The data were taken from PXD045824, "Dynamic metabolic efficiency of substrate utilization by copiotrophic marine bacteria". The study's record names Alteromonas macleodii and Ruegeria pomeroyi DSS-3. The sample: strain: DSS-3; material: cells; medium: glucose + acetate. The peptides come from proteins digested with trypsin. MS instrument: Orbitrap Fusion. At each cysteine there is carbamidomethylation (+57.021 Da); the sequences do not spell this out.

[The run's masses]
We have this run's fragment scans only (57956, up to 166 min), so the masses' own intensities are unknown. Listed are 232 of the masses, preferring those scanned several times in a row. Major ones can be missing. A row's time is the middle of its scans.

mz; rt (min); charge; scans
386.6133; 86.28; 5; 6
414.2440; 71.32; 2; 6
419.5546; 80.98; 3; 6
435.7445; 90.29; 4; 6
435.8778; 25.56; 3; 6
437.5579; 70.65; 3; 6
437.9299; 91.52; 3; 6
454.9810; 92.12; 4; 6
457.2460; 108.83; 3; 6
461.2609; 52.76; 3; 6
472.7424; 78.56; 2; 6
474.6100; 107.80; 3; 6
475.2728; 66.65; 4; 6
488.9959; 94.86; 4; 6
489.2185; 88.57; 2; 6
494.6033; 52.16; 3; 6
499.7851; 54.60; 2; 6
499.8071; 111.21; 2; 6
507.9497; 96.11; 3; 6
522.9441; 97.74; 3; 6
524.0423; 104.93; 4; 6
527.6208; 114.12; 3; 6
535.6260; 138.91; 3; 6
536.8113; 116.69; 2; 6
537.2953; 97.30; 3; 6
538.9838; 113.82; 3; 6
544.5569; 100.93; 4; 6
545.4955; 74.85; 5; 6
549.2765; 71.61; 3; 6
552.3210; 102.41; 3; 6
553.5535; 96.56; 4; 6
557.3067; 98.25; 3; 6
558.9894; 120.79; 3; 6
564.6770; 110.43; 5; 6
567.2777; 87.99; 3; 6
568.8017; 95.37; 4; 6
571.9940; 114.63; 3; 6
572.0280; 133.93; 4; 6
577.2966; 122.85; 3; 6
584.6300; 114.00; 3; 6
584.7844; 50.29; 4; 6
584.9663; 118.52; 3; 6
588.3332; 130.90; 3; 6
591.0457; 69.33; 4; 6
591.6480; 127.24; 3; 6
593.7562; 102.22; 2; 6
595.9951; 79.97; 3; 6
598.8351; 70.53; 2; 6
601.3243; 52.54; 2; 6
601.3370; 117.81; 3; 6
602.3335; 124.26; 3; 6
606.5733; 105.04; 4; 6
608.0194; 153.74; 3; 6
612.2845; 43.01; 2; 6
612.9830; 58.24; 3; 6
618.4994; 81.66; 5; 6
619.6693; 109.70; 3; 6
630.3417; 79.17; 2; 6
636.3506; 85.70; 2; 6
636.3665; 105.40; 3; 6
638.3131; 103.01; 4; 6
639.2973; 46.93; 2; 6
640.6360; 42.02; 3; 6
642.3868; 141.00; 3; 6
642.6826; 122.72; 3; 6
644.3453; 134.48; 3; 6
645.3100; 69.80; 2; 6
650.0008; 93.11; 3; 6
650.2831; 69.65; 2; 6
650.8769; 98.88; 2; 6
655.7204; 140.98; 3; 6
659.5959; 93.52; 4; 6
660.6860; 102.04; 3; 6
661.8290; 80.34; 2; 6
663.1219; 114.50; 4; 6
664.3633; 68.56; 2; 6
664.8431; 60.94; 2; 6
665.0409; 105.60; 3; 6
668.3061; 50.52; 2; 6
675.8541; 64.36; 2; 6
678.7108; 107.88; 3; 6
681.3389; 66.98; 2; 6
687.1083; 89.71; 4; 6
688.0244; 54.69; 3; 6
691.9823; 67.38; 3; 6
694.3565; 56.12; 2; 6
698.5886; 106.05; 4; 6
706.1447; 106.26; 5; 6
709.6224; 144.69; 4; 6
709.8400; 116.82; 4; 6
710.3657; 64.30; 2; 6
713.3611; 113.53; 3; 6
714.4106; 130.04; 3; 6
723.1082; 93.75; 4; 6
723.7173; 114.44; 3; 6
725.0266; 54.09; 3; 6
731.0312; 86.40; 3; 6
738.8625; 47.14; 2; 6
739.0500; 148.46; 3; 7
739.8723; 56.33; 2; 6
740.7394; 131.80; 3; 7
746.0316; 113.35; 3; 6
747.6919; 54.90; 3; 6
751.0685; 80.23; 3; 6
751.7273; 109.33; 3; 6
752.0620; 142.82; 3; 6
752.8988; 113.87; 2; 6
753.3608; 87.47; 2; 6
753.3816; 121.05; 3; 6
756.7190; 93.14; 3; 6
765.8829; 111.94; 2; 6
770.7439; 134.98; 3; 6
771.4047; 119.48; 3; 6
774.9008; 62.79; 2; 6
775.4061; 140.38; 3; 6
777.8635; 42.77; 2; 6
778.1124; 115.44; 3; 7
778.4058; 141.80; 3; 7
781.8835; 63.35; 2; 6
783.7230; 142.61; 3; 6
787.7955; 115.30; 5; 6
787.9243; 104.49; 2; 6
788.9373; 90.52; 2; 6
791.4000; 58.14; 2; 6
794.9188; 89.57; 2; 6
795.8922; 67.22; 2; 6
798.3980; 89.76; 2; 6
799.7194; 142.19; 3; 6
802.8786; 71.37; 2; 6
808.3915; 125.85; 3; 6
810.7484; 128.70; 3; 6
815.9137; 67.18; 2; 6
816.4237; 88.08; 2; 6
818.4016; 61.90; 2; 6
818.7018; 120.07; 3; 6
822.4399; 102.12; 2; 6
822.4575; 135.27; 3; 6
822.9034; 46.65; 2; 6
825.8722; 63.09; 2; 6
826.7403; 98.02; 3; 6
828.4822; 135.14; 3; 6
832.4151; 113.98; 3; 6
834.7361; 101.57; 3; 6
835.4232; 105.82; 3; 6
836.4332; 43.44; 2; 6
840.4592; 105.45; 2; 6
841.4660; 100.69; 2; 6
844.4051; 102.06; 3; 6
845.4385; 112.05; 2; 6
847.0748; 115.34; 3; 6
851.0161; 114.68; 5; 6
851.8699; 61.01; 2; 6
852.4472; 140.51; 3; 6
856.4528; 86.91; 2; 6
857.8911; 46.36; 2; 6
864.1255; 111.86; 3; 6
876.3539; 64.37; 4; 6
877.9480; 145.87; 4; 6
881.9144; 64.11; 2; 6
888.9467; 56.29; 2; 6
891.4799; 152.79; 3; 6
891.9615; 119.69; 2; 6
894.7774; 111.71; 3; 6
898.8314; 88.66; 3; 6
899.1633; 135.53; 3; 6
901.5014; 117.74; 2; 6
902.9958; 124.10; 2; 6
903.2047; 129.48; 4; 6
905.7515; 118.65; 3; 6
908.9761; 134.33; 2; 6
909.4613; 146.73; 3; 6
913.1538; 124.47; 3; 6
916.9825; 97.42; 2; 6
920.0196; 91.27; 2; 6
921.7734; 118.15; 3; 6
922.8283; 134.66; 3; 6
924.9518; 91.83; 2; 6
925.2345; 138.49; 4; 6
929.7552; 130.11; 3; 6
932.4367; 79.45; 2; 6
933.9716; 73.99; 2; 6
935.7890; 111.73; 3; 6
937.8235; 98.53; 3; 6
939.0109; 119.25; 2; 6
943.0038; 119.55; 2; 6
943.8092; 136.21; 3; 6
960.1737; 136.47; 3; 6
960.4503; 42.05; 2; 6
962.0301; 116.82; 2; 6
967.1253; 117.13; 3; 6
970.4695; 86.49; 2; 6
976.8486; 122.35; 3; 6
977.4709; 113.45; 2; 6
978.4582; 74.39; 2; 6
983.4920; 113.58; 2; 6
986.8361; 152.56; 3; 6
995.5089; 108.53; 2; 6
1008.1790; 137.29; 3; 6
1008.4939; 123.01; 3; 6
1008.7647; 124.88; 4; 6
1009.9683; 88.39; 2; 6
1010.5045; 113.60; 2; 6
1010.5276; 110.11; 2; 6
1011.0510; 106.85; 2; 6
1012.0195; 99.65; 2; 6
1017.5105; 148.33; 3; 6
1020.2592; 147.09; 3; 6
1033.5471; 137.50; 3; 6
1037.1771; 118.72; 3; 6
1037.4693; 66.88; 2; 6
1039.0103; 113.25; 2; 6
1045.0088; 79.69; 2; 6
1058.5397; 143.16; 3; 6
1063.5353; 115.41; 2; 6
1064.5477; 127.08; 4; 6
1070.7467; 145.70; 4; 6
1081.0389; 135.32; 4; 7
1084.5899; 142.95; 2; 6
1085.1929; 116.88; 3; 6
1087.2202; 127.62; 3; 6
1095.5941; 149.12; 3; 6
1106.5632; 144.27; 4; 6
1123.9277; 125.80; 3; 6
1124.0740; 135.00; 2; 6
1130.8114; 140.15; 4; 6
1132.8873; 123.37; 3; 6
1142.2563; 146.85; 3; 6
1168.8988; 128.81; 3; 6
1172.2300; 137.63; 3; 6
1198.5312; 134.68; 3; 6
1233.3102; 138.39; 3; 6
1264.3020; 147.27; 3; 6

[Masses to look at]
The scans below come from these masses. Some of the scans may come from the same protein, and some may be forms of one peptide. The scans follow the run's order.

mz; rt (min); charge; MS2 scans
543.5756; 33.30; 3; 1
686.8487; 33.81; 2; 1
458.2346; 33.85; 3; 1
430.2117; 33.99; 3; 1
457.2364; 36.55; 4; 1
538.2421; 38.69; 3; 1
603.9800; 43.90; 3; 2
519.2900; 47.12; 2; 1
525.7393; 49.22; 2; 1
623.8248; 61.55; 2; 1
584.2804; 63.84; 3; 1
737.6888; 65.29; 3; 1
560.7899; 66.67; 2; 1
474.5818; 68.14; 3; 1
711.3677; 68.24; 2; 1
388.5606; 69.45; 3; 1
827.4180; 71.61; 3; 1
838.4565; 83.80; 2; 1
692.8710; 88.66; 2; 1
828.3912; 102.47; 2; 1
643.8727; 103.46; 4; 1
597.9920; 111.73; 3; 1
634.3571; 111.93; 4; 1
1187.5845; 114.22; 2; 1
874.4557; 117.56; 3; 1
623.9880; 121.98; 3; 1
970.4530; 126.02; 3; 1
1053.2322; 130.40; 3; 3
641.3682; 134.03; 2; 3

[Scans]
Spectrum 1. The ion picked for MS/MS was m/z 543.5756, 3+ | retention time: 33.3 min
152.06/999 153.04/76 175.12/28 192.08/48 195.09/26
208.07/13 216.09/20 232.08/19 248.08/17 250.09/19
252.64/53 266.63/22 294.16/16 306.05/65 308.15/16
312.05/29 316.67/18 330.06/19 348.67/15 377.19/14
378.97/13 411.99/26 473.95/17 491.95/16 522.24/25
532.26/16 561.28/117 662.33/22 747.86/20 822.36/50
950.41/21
Hits:
* HGVTHM[Oxidation]QCTPSMAR 0.99
Interpreted peaks: 175.12 (y1) | 377.19 (y3) | 561.28 (y5) | 662.33 (y6) | 822.36 (y7) | 950.41 (y8) | 195.09 (b2) | 294.16 (b3) | 532.26 (b5) | 266.63 (b5^2+) | 522.24 (precursor-CH4SO^3+)

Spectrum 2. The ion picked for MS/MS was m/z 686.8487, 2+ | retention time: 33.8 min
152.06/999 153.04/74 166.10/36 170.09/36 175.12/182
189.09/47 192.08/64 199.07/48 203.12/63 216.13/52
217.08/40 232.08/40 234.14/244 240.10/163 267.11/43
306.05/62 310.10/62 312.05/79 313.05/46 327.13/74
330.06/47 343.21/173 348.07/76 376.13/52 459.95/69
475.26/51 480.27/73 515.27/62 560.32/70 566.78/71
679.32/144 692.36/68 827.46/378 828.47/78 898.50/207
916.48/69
Hits:
* AGSCVAPLHHPAR 0.99
Interpreted peaks: 175.12 (y1) | 343.21 (y3) | 480.27 (y4) | 827.46 (y7) | 898.50 (y8) | 376.13 (b4)

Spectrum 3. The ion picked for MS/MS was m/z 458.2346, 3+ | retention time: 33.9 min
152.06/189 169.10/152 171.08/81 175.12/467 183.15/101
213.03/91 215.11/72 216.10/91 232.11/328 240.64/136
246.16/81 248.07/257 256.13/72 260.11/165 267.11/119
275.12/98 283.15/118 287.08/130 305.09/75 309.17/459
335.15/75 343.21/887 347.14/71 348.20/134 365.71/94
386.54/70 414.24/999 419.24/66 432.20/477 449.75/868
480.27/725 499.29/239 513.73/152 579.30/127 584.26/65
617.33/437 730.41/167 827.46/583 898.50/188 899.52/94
Same neutral mass as scan 2, in a different charge state and at about the same time. The peaks in common include scan 2's y1, y3, y4, y7 and y8.
Hits:
* AGSCVAPLHHPAR 0.99
Interpreted peaks: 175.12 (y1) | 246.16 (y2) | 343.21 (y3) | 480.27 (y4) | 240.64 (y4^2+) | 617.33 (y5) | 309.17 (y5^2+) | 730.41 (y6) | 365.71 (y6^2+) | 827.46 (y7) | 414.24 (y7^2+) | 898.50 (y8) | 449.75 (y8^2+) | 499.29 (y9^2+) | 579.30 (y10^2+) | 386.54 (y10^3+) | 216.10 (b3) | 169.10 (internal-AP) | 232.11 (internal-CV-CO) | 248.07 (internal-SC) | 260.11 (internal-CV) | 275.12 (internal-HH) | 287.08 (internal-GSC-H2O) | 305.09 (internal-GSC) | 347.14 (internal-SCV) | 348.20 (internal-PLH) | 419.24 (internal-APLH)

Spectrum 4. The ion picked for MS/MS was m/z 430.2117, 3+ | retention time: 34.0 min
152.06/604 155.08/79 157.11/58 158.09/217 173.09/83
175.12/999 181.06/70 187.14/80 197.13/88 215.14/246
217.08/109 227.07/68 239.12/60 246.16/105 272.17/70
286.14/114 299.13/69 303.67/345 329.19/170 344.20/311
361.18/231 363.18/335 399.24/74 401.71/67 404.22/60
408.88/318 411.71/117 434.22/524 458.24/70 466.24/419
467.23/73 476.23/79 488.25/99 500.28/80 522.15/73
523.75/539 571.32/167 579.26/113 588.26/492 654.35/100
Hits:
* RLETAM[Oxidation]HAMGR 0.99
Interpreted peaks: 175.12 (y1) | 363.18 (y3) | 434.22 (y4) | 286.14 (y5^2+) | 399.24 (b3) | 571.32 (b5) | 157.11 (y1-H2O) | 158.09 (y1-NH3) | 408.88 (precursor-CH4SO^3+)

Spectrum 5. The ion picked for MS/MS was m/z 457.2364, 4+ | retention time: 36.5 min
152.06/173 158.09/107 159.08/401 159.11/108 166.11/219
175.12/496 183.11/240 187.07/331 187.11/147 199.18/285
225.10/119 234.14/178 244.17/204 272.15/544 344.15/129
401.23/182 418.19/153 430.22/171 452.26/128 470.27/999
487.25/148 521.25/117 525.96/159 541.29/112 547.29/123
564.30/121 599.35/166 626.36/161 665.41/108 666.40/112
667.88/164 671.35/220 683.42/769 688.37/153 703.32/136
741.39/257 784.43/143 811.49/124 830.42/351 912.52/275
Hits:
* ADGTM[Oxidation]HSVVTQPRPVSK 0.99
Interpreted peaks: 234.14 (y2) | 683.42 (y6) | 912.52 (y8) | 599.35 (y11^2+) | 667.88 (y12^2+) | 547.29 (y15^3+) | 187.07 (b2) | 665.41 (y6-H2O) | 159.08 (a2)

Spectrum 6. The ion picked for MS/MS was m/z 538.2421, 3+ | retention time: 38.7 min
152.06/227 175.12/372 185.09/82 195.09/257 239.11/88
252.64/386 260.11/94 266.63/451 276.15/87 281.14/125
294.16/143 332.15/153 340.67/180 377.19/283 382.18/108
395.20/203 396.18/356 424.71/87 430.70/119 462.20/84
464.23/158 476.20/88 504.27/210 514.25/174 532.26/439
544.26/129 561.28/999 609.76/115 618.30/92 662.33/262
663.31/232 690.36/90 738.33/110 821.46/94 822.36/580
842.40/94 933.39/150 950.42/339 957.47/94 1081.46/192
Compared with scan 1, this peptide measures about 16.00 Da lighter. Recurring here: scan 1's b5, b5^2+, y1, y3, y5, y6, y7 and y8.
Hits:
* HGVTHMQCTPSMAR 0.99
Interpreted peaks: 175.12 (y1) | 377.19 (y3) | 464.23 (y4) | 561.28 (y5) | 281.14 (y5^2+) | 662.33 (y6) | 822.36 (y7) | 950.42 (y8) | 1081.46 (y9) | 609.76 (y10^2+) | 738.33 (y13^2+) | 195.09 (b2) | 294.16 (b3) | 395.20 (b4) | 532.26 (b5) | 266.63 (b5^2+) | 663.31 (b6) | 332.15 (b6^2+) | 396.18 (b7^2+) | 476.20 (b8^2+) | 544.26 (y5-NH3) | 276.15 (b3-H2O) | 514.25 (b5-H2O) | 185.09 (internal-PS) | 239.11 (internal-TH) | 260.11 (internal-MQ)

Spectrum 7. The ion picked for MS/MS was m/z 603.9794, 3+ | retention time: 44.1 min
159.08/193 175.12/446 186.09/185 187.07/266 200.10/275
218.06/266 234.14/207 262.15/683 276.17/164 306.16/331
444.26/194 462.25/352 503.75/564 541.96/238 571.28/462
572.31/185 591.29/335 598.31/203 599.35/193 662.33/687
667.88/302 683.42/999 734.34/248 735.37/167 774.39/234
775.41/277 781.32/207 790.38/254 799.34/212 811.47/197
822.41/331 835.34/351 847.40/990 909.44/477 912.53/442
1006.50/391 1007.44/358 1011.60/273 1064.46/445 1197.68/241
Compared with scan 5, this peptide measures about 16.00 Da lighter. The peaks in common include that scan's b2, y2, y6, y8, y11^2+ and y12^2+. Shifted by that mass, divided by the ion's charge: that scan's y15^3+ to 541.96.
Hits:
* ADGTMHSVVTQPRPVSK 0.99
Interpreted peaks: 234.14 (y2) | 683.42 (y6) | 811.47 (y7) | 912.53 (y8) | 1011.60 (y9) | 1197.68 (y11) | 599.35 (y11^2+) | 667.88 (y12^2+) | 541.96 (y15^3+) | 187.07 (b2) | 799.34 (b8) | 775.41 (y14-NH3^2+) | 781.32 (b8-H2O) | 159.08 (a2) | 598.31 (precursor-NH3^3+)
Likely interfering peptide: AAGCGQAEWTR (2+), giving 175.12 (y1) | 200.10 (b3) | 276.17 (y2) | 462.25 (y3) | 591.29 (y4) | 662.33 (y5) | 790.38 (y6) | 847.40 (y7) | 1007.44 (y8) | 1064.46 (y9)

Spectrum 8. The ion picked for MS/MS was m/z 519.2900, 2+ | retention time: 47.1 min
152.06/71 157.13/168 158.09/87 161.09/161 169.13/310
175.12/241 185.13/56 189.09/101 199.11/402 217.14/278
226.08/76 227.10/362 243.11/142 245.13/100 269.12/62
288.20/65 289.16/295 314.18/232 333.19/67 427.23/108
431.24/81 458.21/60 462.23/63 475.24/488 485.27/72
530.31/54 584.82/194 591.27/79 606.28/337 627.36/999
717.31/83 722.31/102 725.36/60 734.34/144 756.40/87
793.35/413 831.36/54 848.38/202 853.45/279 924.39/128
Hits:
* ALPEPVQQR 0.99
Interpreted peaks: 175.12 (y1) | 431.24 (y3) | 530.31 (y4) | 627.36 (y5) | 314.18 (y5^2+) | 756.40 (y6) | 853.45 (y7) | 427.23 (y7^2+) | 185.13 (b2) | 158.09 (y1-NH3) | 157.13 (a2)
Likely interfering peptide: TSNQMWGGR (2+), giving 189.09 (b2) | 289.16 (y3) | 475.24 (y4) | 606.28 (y5) | 734.34 (y6) | 848.38 (y7)

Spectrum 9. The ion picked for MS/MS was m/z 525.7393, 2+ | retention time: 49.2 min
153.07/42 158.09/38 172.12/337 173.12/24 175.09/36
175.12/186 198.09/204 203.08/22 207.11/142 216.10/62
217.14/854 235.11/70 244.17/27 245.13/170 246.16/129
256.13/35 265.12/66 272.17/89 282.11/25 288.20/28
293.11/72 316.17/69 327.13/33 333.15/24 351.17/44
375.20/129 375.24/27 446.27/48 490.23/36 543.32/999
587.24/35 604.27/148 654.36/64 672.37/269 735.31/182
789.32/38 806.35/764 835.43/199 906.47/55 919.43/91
Hits:
* MIAMNDEAR 0.99
Interpreted peaks: 175.12 (y1) | 246.16 (y2) | 375.20 (y3) | 604.27 (y5) | 735.31 (y6) | 806.35 (y7) | 919.43 (y8) | 245.13 (b2) | 316.17 (b3) | 158.09 (y1-NH3) | 587.24 (y5-NH3) | 789.32 (y7-NH3) | 217.14 (a2) | 175.09 (internal-AM-CO) | 203.08 (internal-AM)
Likely interfering peptide: GSAYEPASIR (2+), giving 216.10 (b3) | 288.20 (y2) | 375.24 (y3) | 446.27 (y4) | 543.32 (y5) | 672.37 (y6) | 835.43 (y7) | 906.47 (y8)

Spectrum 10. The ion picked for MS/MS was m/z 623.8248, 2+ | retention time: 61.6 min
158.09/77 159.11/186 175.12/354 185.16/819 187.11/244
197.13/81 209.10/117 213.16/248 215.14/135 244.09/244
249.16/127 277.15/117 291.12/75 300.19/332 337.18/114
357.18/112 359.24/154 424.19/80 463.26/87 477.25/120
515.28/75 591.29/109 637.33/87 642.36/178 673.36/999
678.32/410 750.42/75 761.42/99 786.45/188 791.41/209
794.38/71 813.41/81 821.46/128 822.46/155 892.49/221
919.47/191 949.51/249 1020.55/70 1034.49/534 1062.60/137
Hits:
* LVDGAISNGCLK 0.99
Interpreted peaks: 477.25 (y4) | 591.29 (y5) | 678.32 (y6) | 791.41 (y7) | 919.47 (y9) | 1034.49 (y10) | 213.16 (b2) | 185.16 (a2) | 300.19 (a3) | 244.09 (internal-DGA) | 357.18 (internal-DGAI)

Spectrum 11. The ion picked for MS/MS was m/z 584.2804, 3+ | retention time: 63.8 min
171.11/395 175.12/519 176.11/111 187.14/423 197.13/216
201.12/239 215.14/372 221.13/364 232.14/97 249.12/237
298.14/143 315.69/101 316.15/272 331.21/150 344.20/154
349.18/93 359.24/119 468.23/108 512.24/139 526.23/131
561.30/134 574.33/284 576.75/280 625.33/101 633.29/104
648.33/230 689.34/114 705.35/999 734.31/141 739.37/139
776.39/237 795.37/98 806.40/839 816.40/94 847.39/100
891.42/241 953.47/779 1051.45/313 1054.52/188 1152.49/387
Hits:
* AVLSDITCDSDGKVDR 0.99
Interpreted peaks: 175.12 (y1) | 574.33 (y5) | 776.39 (y7) | 891.42 (y8) | 1051.45 (y9) | 526.23 (y9^2+) | 1152.49 (y10) | 576.75 (y10^2+) | 633.29 (y11^2+) | 171.11 (b2) | 298.14 (internal-LSD-H2O) | 316.15 (internal-LSD)

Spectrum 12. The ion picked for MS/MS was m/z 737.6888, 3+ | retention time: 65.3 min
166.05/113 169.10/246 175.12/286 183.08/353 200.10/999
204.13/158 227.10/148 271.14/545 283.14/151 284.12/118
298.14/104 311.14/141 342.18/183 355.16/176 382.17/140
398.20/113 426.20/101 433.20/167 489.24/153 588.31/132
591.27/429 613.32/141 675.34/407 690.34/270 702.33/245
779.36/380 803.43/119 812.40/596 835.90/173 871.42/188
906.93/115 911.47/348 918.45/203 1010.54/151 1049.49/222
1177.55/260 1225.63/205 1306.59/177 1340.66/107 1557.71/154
Hits:
* AQAQAALGCDGGTVVHSVQADR 0.99
Interpreted peaks: 175.12 (y1) | 489.24 (y4) | 588.31 (y5) | 675.34 (y6) | 812.40 (y7) | 911.47 (y8) | 1010.54 (y9) | 1225.63 (y12) | 613.32 (y12^2+) | 1340.66 (y13) | 1557.71 (y15) | 779.36 (y15^2+) | 835.90 (y16^2+) | 906.93 (y18^2+) | 200.10 (b2) | 271.14 (b3) | 183.08 (b2-NH3) | 382.17 (b4-NH3) | 342.18 (internal-AQAA)
Likely interfering peptide: APEGAMDIVGTGGDGK (2+), giving 169.10 (b2) | 204.13 (y2) | 298.14 (b3) | 355.16 (b4) | 433.20 (y5) | 591.27 (y7) | 690.34 (y8) | 918.45 (y10) | 1049.49 (y11) | 1177.55 (y13) | 1306.59 (y14)

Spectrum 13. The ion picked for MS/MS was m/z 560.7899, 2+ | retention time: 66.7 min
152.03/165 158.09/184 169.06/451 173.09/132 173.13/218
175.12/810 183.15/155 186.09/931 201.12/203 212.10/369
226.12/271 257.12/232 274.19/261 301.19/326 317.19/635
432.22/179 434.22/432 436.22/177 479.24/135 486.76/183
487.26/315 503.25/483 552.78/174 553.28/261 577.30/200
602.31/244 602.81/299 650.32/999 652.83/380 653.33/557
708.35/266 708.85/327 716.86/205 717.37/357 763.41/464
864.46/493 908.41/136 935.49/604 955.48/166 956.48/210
Hits:
* GQATLFADAAR 0.99
Interpreted peaks: 175.12 (y1) | 317.19 (y3) | 432.22 (y4) | 503.25 (y5) | 650.32 (y6) | 763.41 (y7) | 864.46 (y8) | 935.49 (y9) | 186.09 (b2) | 257.12 (b3) | 169.06 (b2-NH3) | 158.09 (a2) | 173.09 (internal-AT)

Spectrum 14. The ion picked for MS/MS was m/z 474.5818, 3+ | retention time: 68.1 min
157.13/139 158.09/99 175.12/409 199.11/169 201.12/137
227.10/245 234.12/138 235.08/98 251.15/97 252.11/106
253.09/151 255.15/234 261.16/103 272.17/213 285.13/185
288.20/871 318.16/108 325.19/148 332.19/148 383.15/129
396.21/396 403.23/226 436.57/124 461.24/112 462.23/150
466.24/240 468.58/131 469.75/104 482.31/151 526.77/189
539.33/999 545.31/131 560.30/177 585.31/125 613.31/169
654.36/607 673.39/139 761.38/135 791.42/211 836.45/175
Hits:
* QGAINFHDGPLPR 0.99
Interpreted peaks: 175.12 (y1) | 272.17 (y2) | 482.31 (y4) | 539.33 (y5) | 654.36 (y6) | 791.42 (y7) | 396.21 (y7^2+) | 469.75 (y8^2+) | 526.77 (y9^2+) | 255.15 (y2-NH3) | 461.24 (y8-NH3^2+) | 466.24 (b5-H2O) | 613.31 (b6-H2O) | 158.09 (a2) | 468.58 (precursor-H2O^3+) | 253.09 (internal-HD) | 285.13 (internal-FH)
Likely interfering peptide: MNHFLDIHKTDAADLR (4+), giving 288.20 (y2) | 383.15 (b3) | 403.23 (y3) | 545.31 (y5) | 761.38 (y7)

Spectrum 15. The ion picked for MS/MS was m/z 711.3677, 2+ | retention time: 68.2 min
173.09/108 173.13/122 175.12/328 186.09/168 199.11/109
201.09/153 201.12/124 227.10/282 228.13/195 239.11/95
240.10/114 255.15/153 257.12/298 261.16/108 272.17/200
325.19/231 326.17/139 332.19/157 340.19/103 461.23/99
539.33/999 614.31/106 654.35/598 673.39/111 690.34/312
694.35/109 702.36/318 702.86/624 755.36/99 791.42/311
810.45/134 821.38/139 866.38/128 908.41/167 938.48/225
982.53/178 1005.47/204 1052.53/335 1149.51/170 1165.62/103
The same neutral mass as scan 14, in a different charge state and at about the same time. Recurring here: that scan's y1, y2, y5, y6 and y7.
Hits:
* QGAINFHDGPLPR 0.99
Interpreted peaks: 175.12 (y1) | 272.17 (y2) | 539.33 (y5) | 654.35 (y6) | 791.42 (y7) | 938.48 (y8) | 1052.53 (y9) | 1165.62 (y10) | 186.09 (b2) | 257.12 (b3) | 255.15 (y2-NH3) | 461.23 (y8-NH3^2+) | 239.11 (b3-H2O) | 240.10 (b3-NH3) | 866.38 (b8-NH3) | 702.36 (precursor-H2O^2+) | 702.86 (precursor-NH3^2+) | 228.13 (internal-IN)

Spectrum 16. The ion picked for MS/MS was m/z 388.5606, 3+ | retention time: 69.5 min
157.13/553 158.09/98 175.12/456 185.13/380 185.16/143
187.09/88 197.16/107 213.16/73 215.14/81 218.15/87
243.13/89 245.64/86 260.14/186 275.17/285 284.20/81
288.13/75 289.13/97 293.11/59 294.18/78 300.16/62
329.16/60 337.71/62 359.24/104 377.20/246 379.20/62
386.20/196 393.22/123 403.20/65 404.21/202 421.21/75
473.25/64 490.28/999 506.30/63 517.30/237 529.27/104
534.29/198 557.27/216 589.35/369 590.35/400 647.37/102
Hits:
* KYELLLEGAK 0.99
Interpreted peaks: 218.15 (y2) | 275.17 (y3) | 404.21 (y4) | 517.30 (y5) | 421.21 (b3) | 534.29 (b4) | 647.37 (b5) | 386.20 (y4-H2O) | 403.20 (b3-H2O) | 506.30 (a4) | 300.16 (internal-LEG)

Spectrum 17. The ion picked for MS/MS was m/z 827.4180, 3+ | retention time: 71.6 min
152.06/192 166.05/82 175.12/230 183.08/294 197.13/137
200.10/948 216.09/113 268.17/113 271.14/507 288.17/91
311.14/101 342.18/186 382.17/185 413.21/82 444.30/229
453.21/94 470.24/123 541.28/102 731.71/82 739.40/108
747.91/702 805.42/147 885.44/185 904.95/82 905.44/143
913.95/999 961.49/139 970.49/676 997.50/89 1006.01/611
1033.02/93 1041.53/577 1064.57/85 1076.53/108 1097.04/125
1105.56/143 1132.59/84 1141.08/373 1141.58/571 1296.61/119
Against scan 12, this peptide measures about 269.19 Da heavier. The peaks in common include that scan's b2, b3 and y1. Shifted by that mass, divided by the ion's charge: that scan's y12^2+ to 747.91 (y14^2+ here), y15^2+ to 913.95 (y17^2+ here), y16^2+ to 970.49 (y18^2+ here), y18^2+ to 1041.53 (y20^2+ here).
Hits:
* AQAQAALGCDGGTVVHSVQADRLR 0.99
Interpreted peaks: 175.12 (y1) | 444.30 (y3) | 747.91 (y14^2+) | 805.42 (y15^2+) | 885.44 (y16^2+) | 913.95 (y17^2+) | 970.49 (y18^2+) | 1006.01 (y19^2+) | 1041.53 (y20^2+) | 1105.56 (y21^2+) | 1141.08 (y22^2+) | 200.10 (b2) | 271.14 (b3) | 470.24 (b5) | 541.28 (b6) | 1064.57 (y9-NH3) | 739.40 (y14-NH3^2+) | 904.95 (y17-H2O^2+) | 905.44 (y17-NH3^2+) | 961.49 (y18-H2O^2+) | 997.50 (y19-NH3^2+) | 1033.02 (y20-NH3^2+) | 183.08 (b2-NH3) | 382.17 (b4-NH3) | 453.21 (b5-NH3) | 342.18 (internal-AQAA) | 1141.58 (y22^2+ isotope)

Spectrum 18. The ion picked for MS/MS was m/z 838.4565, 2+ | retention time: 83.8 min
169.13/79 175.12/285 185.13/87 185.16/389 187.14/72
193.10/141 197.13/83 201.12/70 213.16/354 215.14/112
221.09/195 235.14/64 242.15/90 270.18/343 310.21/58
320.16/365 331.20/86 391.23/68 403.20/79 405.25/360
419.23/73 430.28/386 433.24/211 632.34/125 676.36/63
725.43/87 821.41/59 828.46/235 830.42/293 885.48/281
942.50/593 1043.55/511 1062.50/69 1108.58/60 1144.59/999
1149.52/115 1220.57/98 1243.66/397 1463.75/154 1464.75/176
Hits:
* LVGYVTTGGPVSDAALR 0.99
Interpreted peaks: 175.12 (y1) | 430.28 (y4) | 632.34 (y6) | 828.46 (y8) | 885.48 (y9) | 942.50 (y10) | 1043.55 (y11) | 1144.59 (y12) | 1243.66 (y13) | 1463.75 (y15) | 213.16 (b2) | 270.18 (b3) | 433.24 (b4) | 185.16 (a2) | 405.25 (a4) | 169.13 (internal-PV-CO) | 185.13 (internal-AL) | 193.10 (internal-GY-CO) | 197.13 (internal-PV) | 201.12 (internal-VT) | 221.09 (internal-GY) | 320.16 (internal-VGY) | 419.23 (internal-VGYV) | 1464.75 (y15 isotope)

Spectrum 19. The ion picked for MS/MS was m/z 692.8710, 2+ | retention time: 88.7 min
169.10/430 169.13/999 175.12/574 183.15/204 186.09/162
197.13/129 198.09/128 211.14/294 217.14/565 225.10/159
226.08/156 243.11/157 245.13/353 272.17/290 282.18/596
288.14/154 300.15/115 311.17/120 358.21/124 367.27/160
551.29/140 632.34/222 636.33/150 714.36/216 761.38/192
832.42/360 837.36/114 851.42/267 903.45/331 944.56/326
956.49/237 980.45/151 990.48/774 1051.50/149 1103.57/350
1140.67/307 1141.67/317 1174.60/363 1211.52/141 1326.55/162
Hits:
* LPALSAAESAALDR 0.90
Interpreted peaks: 175.12 (y1) | 632.34 (y6) | 761.38 (y7) | 832.42 (y8) | 903.45 (y9) | 990.48 (y10) | 1103.57 (y11) | 1174.60 (y12) | 636.33 (y13^2+) | 211.14 (b2) | 282.18 (b3) | 183.15 (a2) | 300.15 (internal-ALD)

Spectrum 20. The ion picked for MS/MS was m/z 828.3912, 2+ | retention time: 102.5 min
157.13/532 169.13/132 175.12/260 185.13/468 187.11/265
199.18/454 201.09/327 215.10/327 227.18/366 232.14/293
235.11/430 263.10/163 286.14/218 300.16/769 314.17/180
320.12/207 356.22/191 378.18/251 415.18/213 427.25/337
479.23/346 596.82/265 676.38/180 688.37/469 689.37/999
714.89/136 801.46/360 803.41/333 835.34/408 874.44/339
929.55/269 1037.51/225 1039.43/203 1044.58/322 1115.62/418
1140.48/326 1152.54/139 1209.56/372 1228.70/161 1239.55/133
Hits:
* ALDFGDYANPLTCAK 0.99
Interpreted peaks: 378.18 (y3) | 479.23 (y4) | 689.37 (y6) | 803.41 (y7) | 874.44 (y8) | 1037.51 (y9) | 1152.54 (y10) | 1209.56 (y11) | 185.13 (b2) | 300.16 (b3) | 157.13 (a2) | 320.12 (internal-DFG)
Likely interfering peptide: LIEALADKLGAAVGASR (2+), giving 175.12 (y1) | 227.18 (b2) | 356.22 (b3) | 427.25 (b4) | 688.37 (y8) | 801.46 (y9) | 929.55 (y10) | 1044.58 (y11) | 1115.62 (y12) | 1228.70 (y13)

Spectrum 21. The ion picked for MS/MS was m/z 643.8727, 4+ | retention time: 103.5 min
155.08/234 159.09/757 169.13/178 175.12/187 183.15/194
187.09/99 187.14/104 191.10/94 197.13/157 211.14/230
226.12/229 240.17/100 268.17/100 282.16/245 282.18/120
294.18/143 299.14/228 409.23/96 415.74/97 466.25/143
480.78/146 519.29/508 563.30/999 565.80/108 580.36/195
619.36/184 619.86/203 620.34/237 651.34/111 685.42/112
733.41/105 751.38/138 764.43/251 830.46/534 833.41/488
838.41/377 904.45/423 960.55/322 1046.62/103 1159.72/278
Hits:
* LPLAAMRPLPVPLAGSSAPGIPGPHR 0.90
Interpreted peaks: 175.12 (y1) | 409.23 (y3) | 466.25 (y4) | 563.30 (y5) | 282.16 (y5^2+) | 733.41 (y7) | 830.46 (y8) | 415.74 (y8^2+) | 211.14 (b2) | 1159.72 (b11) | 580.36 (b11^2+) | 685.42 (b13^2+) | 183.15 (a2) | 226.12 (internal-APG) | 268.17 (internal-PGI) | 282.18 (internal-PLA)
Likely interfering peptide: LDRYLGDAWSMTPQFK (3+), giving 294.18 (y2) | 519.29 (y4) | 751.38 (y6) | 833.41 (b7) | 838.41 (y7) | 904.45 (b8)

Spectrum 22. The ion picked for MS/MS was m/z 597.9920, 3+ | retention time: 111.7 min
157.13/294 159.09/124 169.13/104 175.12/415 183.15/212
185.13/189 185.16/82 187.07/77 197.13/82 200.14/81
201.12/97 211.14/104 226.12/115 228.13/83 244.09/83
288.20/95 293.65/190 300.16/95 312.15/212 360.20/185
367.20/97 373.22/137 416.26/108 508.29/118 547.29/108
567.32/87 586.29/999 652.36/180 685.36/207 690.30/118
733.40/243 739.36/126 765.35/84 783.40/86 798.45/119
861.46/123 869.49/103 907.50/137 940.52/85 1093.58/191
Hits:
* ALDGAPVDLAALVPEGQR 0.99
Interpreted peaks: 175.12 (y1) | 360.20 (y3) | 586.29 (y5) | 293.65 (y5^2+) | 685.36 (y6) | 798.45 (y7) | 869.49 (y8) | 940.52 (y9) | 185.13 (b2) | 300.16 (b3) | 739.36 (b8) | 157.13 (a2) | 169.13 (internal-PV-CO) | 187.07 (internal-EG) | 197.13 (internal-PV) | 226.12 (internal-GAP) | 244.09 (internal-DGA) | 312.15 (internal-PVD)

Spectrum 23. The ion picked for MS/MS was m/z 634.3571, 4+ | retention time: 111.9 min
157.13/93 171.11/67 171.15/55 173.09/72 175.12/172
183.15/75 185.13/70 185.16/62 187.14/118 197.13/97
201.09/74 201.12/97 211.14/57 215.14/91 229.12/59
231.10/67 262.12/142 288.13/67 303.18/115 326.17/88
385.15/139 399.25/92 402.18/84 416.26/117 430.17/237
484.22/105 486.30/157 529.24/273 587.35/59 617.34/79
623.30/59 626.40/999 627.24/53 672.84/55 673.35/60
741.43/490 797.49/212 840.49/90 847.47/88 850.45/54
Hits:
* LTEVMVPAHIVTLDAFPLTPNKK 0.90
Interpreted peaks: 486.30 (y4) | 587.35 (y5) | 797.49 (y7) | 399.25 (y7^2+) | 215.14 (b2) | 673.35 (b6) | 197.13 (b2-H2O) | 326.17 (b3-H2O) | 187.14 (a2)

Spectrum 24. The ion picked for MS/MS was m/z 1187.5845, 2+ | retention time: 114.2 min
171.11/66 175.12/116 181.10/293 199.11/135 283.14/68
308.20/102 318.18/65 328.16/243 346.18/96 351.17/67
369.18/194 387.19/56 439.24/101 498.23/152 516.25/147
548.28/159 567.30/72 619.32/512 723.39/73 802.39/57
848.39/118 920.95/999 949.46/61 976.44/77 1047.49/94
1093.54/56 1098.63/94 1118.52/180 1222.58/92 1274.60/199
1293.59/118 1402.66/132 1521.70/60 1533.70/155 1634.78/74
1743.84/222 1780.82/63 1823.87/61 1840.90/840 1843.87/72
Hits:
* STPTFPPLMQGVAAQGGDAPFER 0.90
Interpreted peaks: 175.12 (y1) | 548.28 (y4) | 619.32 (y5) | 848.39 (y8) | 976.44 (y9) | 1047.49 (y10) | 1118.52 (y11) | 1274.60 (y13) | 1402.66 (y14) | 1533.70 (y15) | 1743.84 (y17) | 1840.90 (y18) | 920.95 (y18^2+) | 1093.54 (y21^2+) | 387.19 (b4) | 1823.87 (y18-NH3) | 369.18 (b4-H2O) | 516.25 (b5-H2O) | 171.11 (internal-VA) | 181.10 (internal-TP-H2O) | 199.11 (internal-TP) | 308.20 (internal-PPL) | 328.16 (internal-PTF-H2O) | 346.18 (internal-PTF) | 439.24 (internal-PPLM) | 567.30 (internal-PPLMQ)

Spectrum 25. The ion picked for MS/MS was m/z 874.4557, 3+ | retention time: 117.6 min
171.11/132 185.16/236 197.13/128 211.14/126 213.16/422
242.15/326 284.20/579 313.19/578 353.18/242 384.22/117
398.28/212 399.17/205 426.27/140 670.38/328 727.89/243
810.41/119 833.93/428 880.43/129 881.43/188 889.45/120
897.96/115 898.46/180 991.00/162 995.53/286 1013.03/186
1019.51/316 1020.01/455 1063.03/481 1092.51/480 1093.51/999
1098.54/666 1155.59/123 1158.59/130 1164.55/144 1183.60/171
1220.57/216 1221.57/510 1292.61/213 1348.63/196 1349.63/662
Hits:
* AALGIASGWQPDDFILRPENTPPR 0.90
Interpreted peaks: 810.41 (y7) | 670.38 (y11^2+) | 727.89 (y12^2+) | 833.93 (y14^2+) | 897.96 (y15^2+) | 991.00 (y16^2+) | 1063.03 (y18^2+) | 1098.54 (y19^2+) | 1183.60 (y21^2+) | 313.19 (b4) | 426.27 (b5) | 889.45 (y15-NH3^2+) | 398.28 (a5) | 242.15 (internal-ALG) | 898.46 (y15^2+ isotope)
Likely interfering peptide: LVALGAGAPDTWAEAFR (2+), giving 213.16 (b2) | 284.20 (b3) | 880.43 (y7) | 1092.51 (y9) | 1220.57 (y11) | 1348.63 (y13)

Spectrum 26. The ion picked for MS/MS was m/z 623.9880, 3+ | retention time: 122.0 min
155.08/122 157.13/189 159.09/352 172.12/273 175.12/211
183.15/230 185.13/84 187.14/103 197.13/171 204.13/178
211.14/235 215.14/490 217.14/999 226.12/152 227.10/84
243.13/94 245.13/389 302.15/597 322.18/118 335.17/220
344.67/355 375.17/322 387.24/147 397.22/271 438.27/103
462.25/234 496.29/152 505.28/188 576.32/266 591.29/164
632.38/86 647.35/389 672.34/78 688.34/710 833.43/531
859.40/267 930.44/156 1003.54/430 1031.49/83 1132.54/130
Hits:
* ELPLWVTTAGNPETWR 0.99
Interpreted peaks: 175.12 (y1) | 462.25 (y3) | 591.29 (y4) | 688.34 (y5) | 344.67 (y5^2+) | 859.40 (y7) | 930.44 (y8) | 1031.49 (y9) | 1132.54 (y10) | 243.13 (b2) | 322.18 (b3-H2O) | 215.14 (a2) | 397.22 (internal-PLW) | 496.29 (internal-PLWV) | 159.09 (W immonium)
Likely interfering peptide: MLGLWAAGLMGK (2+), giving 204.13 (y2) | 245.13 (b2) | 302.15 (b3) | 335.17 (y3) | 505.28 (y5) | 576.32 (y6) | 647.35 (y7) | 833.43 (y8) | 1003.54 (y10)

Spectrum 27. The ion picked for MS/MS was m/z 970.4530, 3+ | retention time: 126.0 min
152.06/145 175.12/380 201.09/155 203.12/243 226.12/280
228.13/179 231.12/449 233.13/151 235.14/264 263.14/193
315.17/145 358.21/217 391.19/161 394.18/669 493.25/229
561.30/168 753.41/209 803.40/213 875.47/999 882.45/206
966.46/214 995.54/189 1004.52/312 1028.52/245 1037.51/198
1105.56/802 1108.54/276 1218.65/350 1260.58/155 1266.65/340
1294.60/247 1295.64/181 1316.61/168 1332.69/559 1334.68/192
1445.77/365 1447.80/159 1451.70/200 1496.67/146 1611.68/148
Hits: no confident match
A peptide near this m/z would explain some peaks: MVYVLNLTEPNGLFTAR (2+), giving 175.12 (y1) | 231.12 (b2) | 394.18 (b3) | 493.25 (b4) | 875.47 (y8) | 1004.52 (y9) | 1105.56 (y10) | 1218.65 (y11) | 1332.69 (y12) | 1445.77 (y13)

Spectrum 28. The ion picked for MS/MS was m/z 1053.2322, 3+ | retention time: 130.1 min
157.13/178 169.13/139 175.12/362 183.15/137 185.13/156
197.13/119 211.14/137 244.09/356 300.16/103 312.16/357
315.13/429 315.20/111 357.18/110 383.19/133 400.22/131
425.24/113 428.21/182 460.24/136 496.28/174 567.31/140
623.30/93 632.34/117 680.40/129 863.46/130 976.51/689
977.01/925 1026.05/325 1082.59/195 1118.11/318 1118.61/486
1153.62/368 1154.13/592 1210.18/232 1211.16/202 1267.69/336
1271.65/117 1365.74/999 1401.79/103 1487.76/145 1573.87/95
Relative to scan 22, this peptide measures about 1365.72 Da heavier. The peaks in common include scan 22's b2, b3 and y1. Shifted by that mass, divided by the ion's charge: that scan's y5^2+ to 976.51 (y19^2+ here).
Hits:
* ALDGAPVDLAALVPEGQRLPALSAAESAALDR 0.90
Interpreted peaks: 175.12 (y1) | 632.34 (y6) | 1271.65 (y13) | 863.46 (y17^2+) | 976.51 (y19^2+) | 1026.05 (y20^2+) | 1082.59 (y21^2+) | 1118.11 (y22^2+) | 1153.62 (y23^2+) | 1267.69 (y25^2+) | 1365.74 (y27^2+) | 185.13 (b2) | 300.16 (b3) | 357.18 (b4) | 428.21 (b5) | 157.13 (a2) | 400.22 (a5) | 169.13 (internal-PV-CO) | 183.15 (internal-LP-CO) | 197.13 (internal-PV) | 211.14 (internal-LP) | 244.09 (internal-DGA) | 312.16 (internal-PVD) | 315.13 (internal-EGQ) | 383.19 (internal-APVD) | 425.24 (internal-PVDL) | 496.28 (internal-PVDLA) | 567.31 (internal-PVDLAA) | 977.01 (y19^2+ isotope) | 1118.61 (y22^2+ isotope) | 1154.13 (y23^2+ isotope)

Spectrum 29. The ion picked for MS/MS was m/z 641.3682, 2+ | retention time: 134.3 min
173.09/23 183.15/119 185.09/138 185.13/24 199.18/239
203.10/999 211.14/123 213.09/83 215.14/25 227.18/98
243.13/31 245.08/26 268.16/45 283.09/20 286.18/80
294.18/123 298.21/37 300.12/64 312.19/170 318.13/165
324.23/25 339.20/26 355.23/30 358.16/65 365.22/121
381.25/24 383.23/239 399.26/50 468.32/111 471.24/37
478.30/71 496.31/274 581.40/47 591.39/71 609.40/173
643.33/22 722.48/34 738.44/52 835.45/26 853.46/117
Hits:
* LIPLTALLEDPS 0.99
Interpreted peaks: 203.10 (y2) | 318.13 (y3) | 227.18 (b2) | 324.23 (b3) | 609.40 (b6) | 722.48 (b7) | 185.09 (y2-H2O) | 300.12 (y3-H2O) | 591.39 (b6-H2O) | 199.18 (a2) | 581.40 (a6) | 173.09 (internal-TA) | 183.15 (internal-IP-CO) | 185.13 (internal-AL) | 211.14 (internal-IP) | 213.09 (internal-DP) | 215.14 (internal-LT) | 243.13 (internal-LE) | 245.08 (internal-ED) | 268.16 (internal-LTA-H2O) | 286.18 (internal-LTA) | 294.18 (internal-PLT-H2O) | 298.21 (internal-ALL) | 312.19 (internal-PLT) | 358.16 (internal-LED) | 383.23 (internal-PLTA) | 399.26 (internal-LTAL) | 471.24 (internal-LLED) | 496.31 (internal-PLTAL)

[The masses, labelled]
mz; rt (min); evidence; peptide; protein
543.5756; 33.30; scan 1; HGVTHM[Oxidation]QCTPSMAR; Non-ribosomal peptide synthetase (Q5LV55)
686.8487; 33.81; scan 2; AGSCVAPLHHPAR; Non-ribosomal peptide synthetase (Q5LV55)
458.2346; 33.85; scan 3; AGSCVAPLHHPAR; Non-ribosomal peptide synthetase (Q5LV55)
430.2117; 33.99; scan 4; RLETAM[Oxidation]HAMGR; Non-ribosomal peptide synthetase (Q5LV55)
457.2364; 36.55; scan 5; ADGTM[Oxidation]HSVVTQPRPVSK; Non-ribosomal peptide synthetase (Q5LV55)
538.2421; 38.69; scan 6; HGVTHMQCTPSMAR; Non-ribosomal peptide synthetase (Q5LV55)
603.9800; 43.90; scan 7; ADGTMHSVVTQPRPVSK; Non-ribosomal peptide synthetase (Q5LV55)
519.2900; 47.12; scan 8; ALPEPVQQR; Non-ribosomal peptide synthetase (Q5LV55)
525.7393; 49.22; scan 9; MIAMNDEAR; Non-ribosomal peptide synthetase (Q5LV55)
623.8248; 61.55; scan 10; LVDGAISNGCLK; speA
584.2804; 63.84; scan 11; AVLSDITCDSDGKVDR; speA
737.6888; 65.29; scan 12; AQAQAALGCDGGTVVHSVQADR; BPL/LPL catalytic domain-containing protein (Q5LSG4)
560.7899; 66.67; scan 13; GQATLFADAAR; Non-ribosomal peptide synthetase (Q5LV55)
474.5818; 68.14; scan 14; QGAINFHDGPLPR; Non-ribosomal peptide synthetase (Q5LV55)
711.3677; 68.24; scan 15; QGAINFHDGPLPR; Non-ribosomal peptide synthetase (Q5LV55)
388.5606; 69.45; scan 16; KYELLLEGAK; Non-ribosomal peptide synthetase (Q5LV55)
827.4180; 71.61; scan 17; AQAQAALGCDGGTVVHSVQADRLR; BPL/LPL catalytic domain-containing protein (Q5LSG4)
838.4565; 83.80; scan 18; LVGYVTTGGPVSDAALR; Non-ribosomal peptide synthetase (Q5LV55)
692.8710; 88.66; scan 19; LPALSAAESAALDR; Non-ribosomal peptide synthetase (Q5LV55)
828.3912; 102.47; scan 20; ALDFGDYANPLTCAK; Non-ribosomal peptide synthetase (Q5LV55)
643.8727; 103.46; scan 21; LPLAAMRPLPVPLAGSSAPGIPGPHR; Non-ribosomal peptide synthetase (Q5LV55)
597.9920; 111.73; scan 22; ALDGAPVDLAALVPEGQR; Non-ribosomal peptide synthetase (Q5LV55)
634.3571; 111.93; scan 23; LTEVMVPAHIVTLDAFPLTPNKK; Non-ribosomal peptide synthetase (Q5LV55)
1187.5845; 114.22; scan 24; STPTFPPLMQGVAAQGGDAPFER; BPL/LPL catalytic domain-containing protein (Q5LSG4)
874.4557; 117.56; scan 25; AALGIASGWQPDDFILRPENTPPR; Non-ribosomal peptide synthetase (Q5LV55)
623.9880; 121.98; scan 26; ELPLWVTTAGNPETWR; Non-ribosomal peptide synthetase (Q5LV55)
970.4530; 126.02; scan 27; no label; -
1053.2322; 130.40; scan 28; ALDGAPVDLAALVPEGQRLPALSAAESAALDR; Non-ribosomal peptide synthetase (Q5LV55)
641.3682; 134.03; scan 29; LIPLTALLEDPS; BPL/LPL catalytic domain-containing protein (Q5LSG4)

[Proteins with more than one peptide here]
- Scans 1, 2, 3, 4, 5, 6, 7, 8, 9, 13, 14, 15, 16, 18, 19, 20, 21, 22, 23, 25, 26 and 28: 18 peptides of Non-ribosomal peptide synthetase (SPO0847, Q5LV55). These scans cover residues 87-99, 213-227, 277-308, 322-347, 469-479, 491-501, 786-795, 840-852, 868-891, 917-949, 1145-1167, 1358-1374, 1381-1403 and 1408-1416 of its 1534 residues.
- Scans 10 and 11: 2 peptides of Arginine decarboxylase (speA, Q5LVU3). These scans cover residues 522-537 and 628-639 of its 661 residues.
- Scans 12, 17, 24 and 29: 4 peptides of BPL/LPL catalytic domain-containing protein (SPO1804, Q5LSG4). These scans cover residues 2-48 and 224-235 of its 235 residues.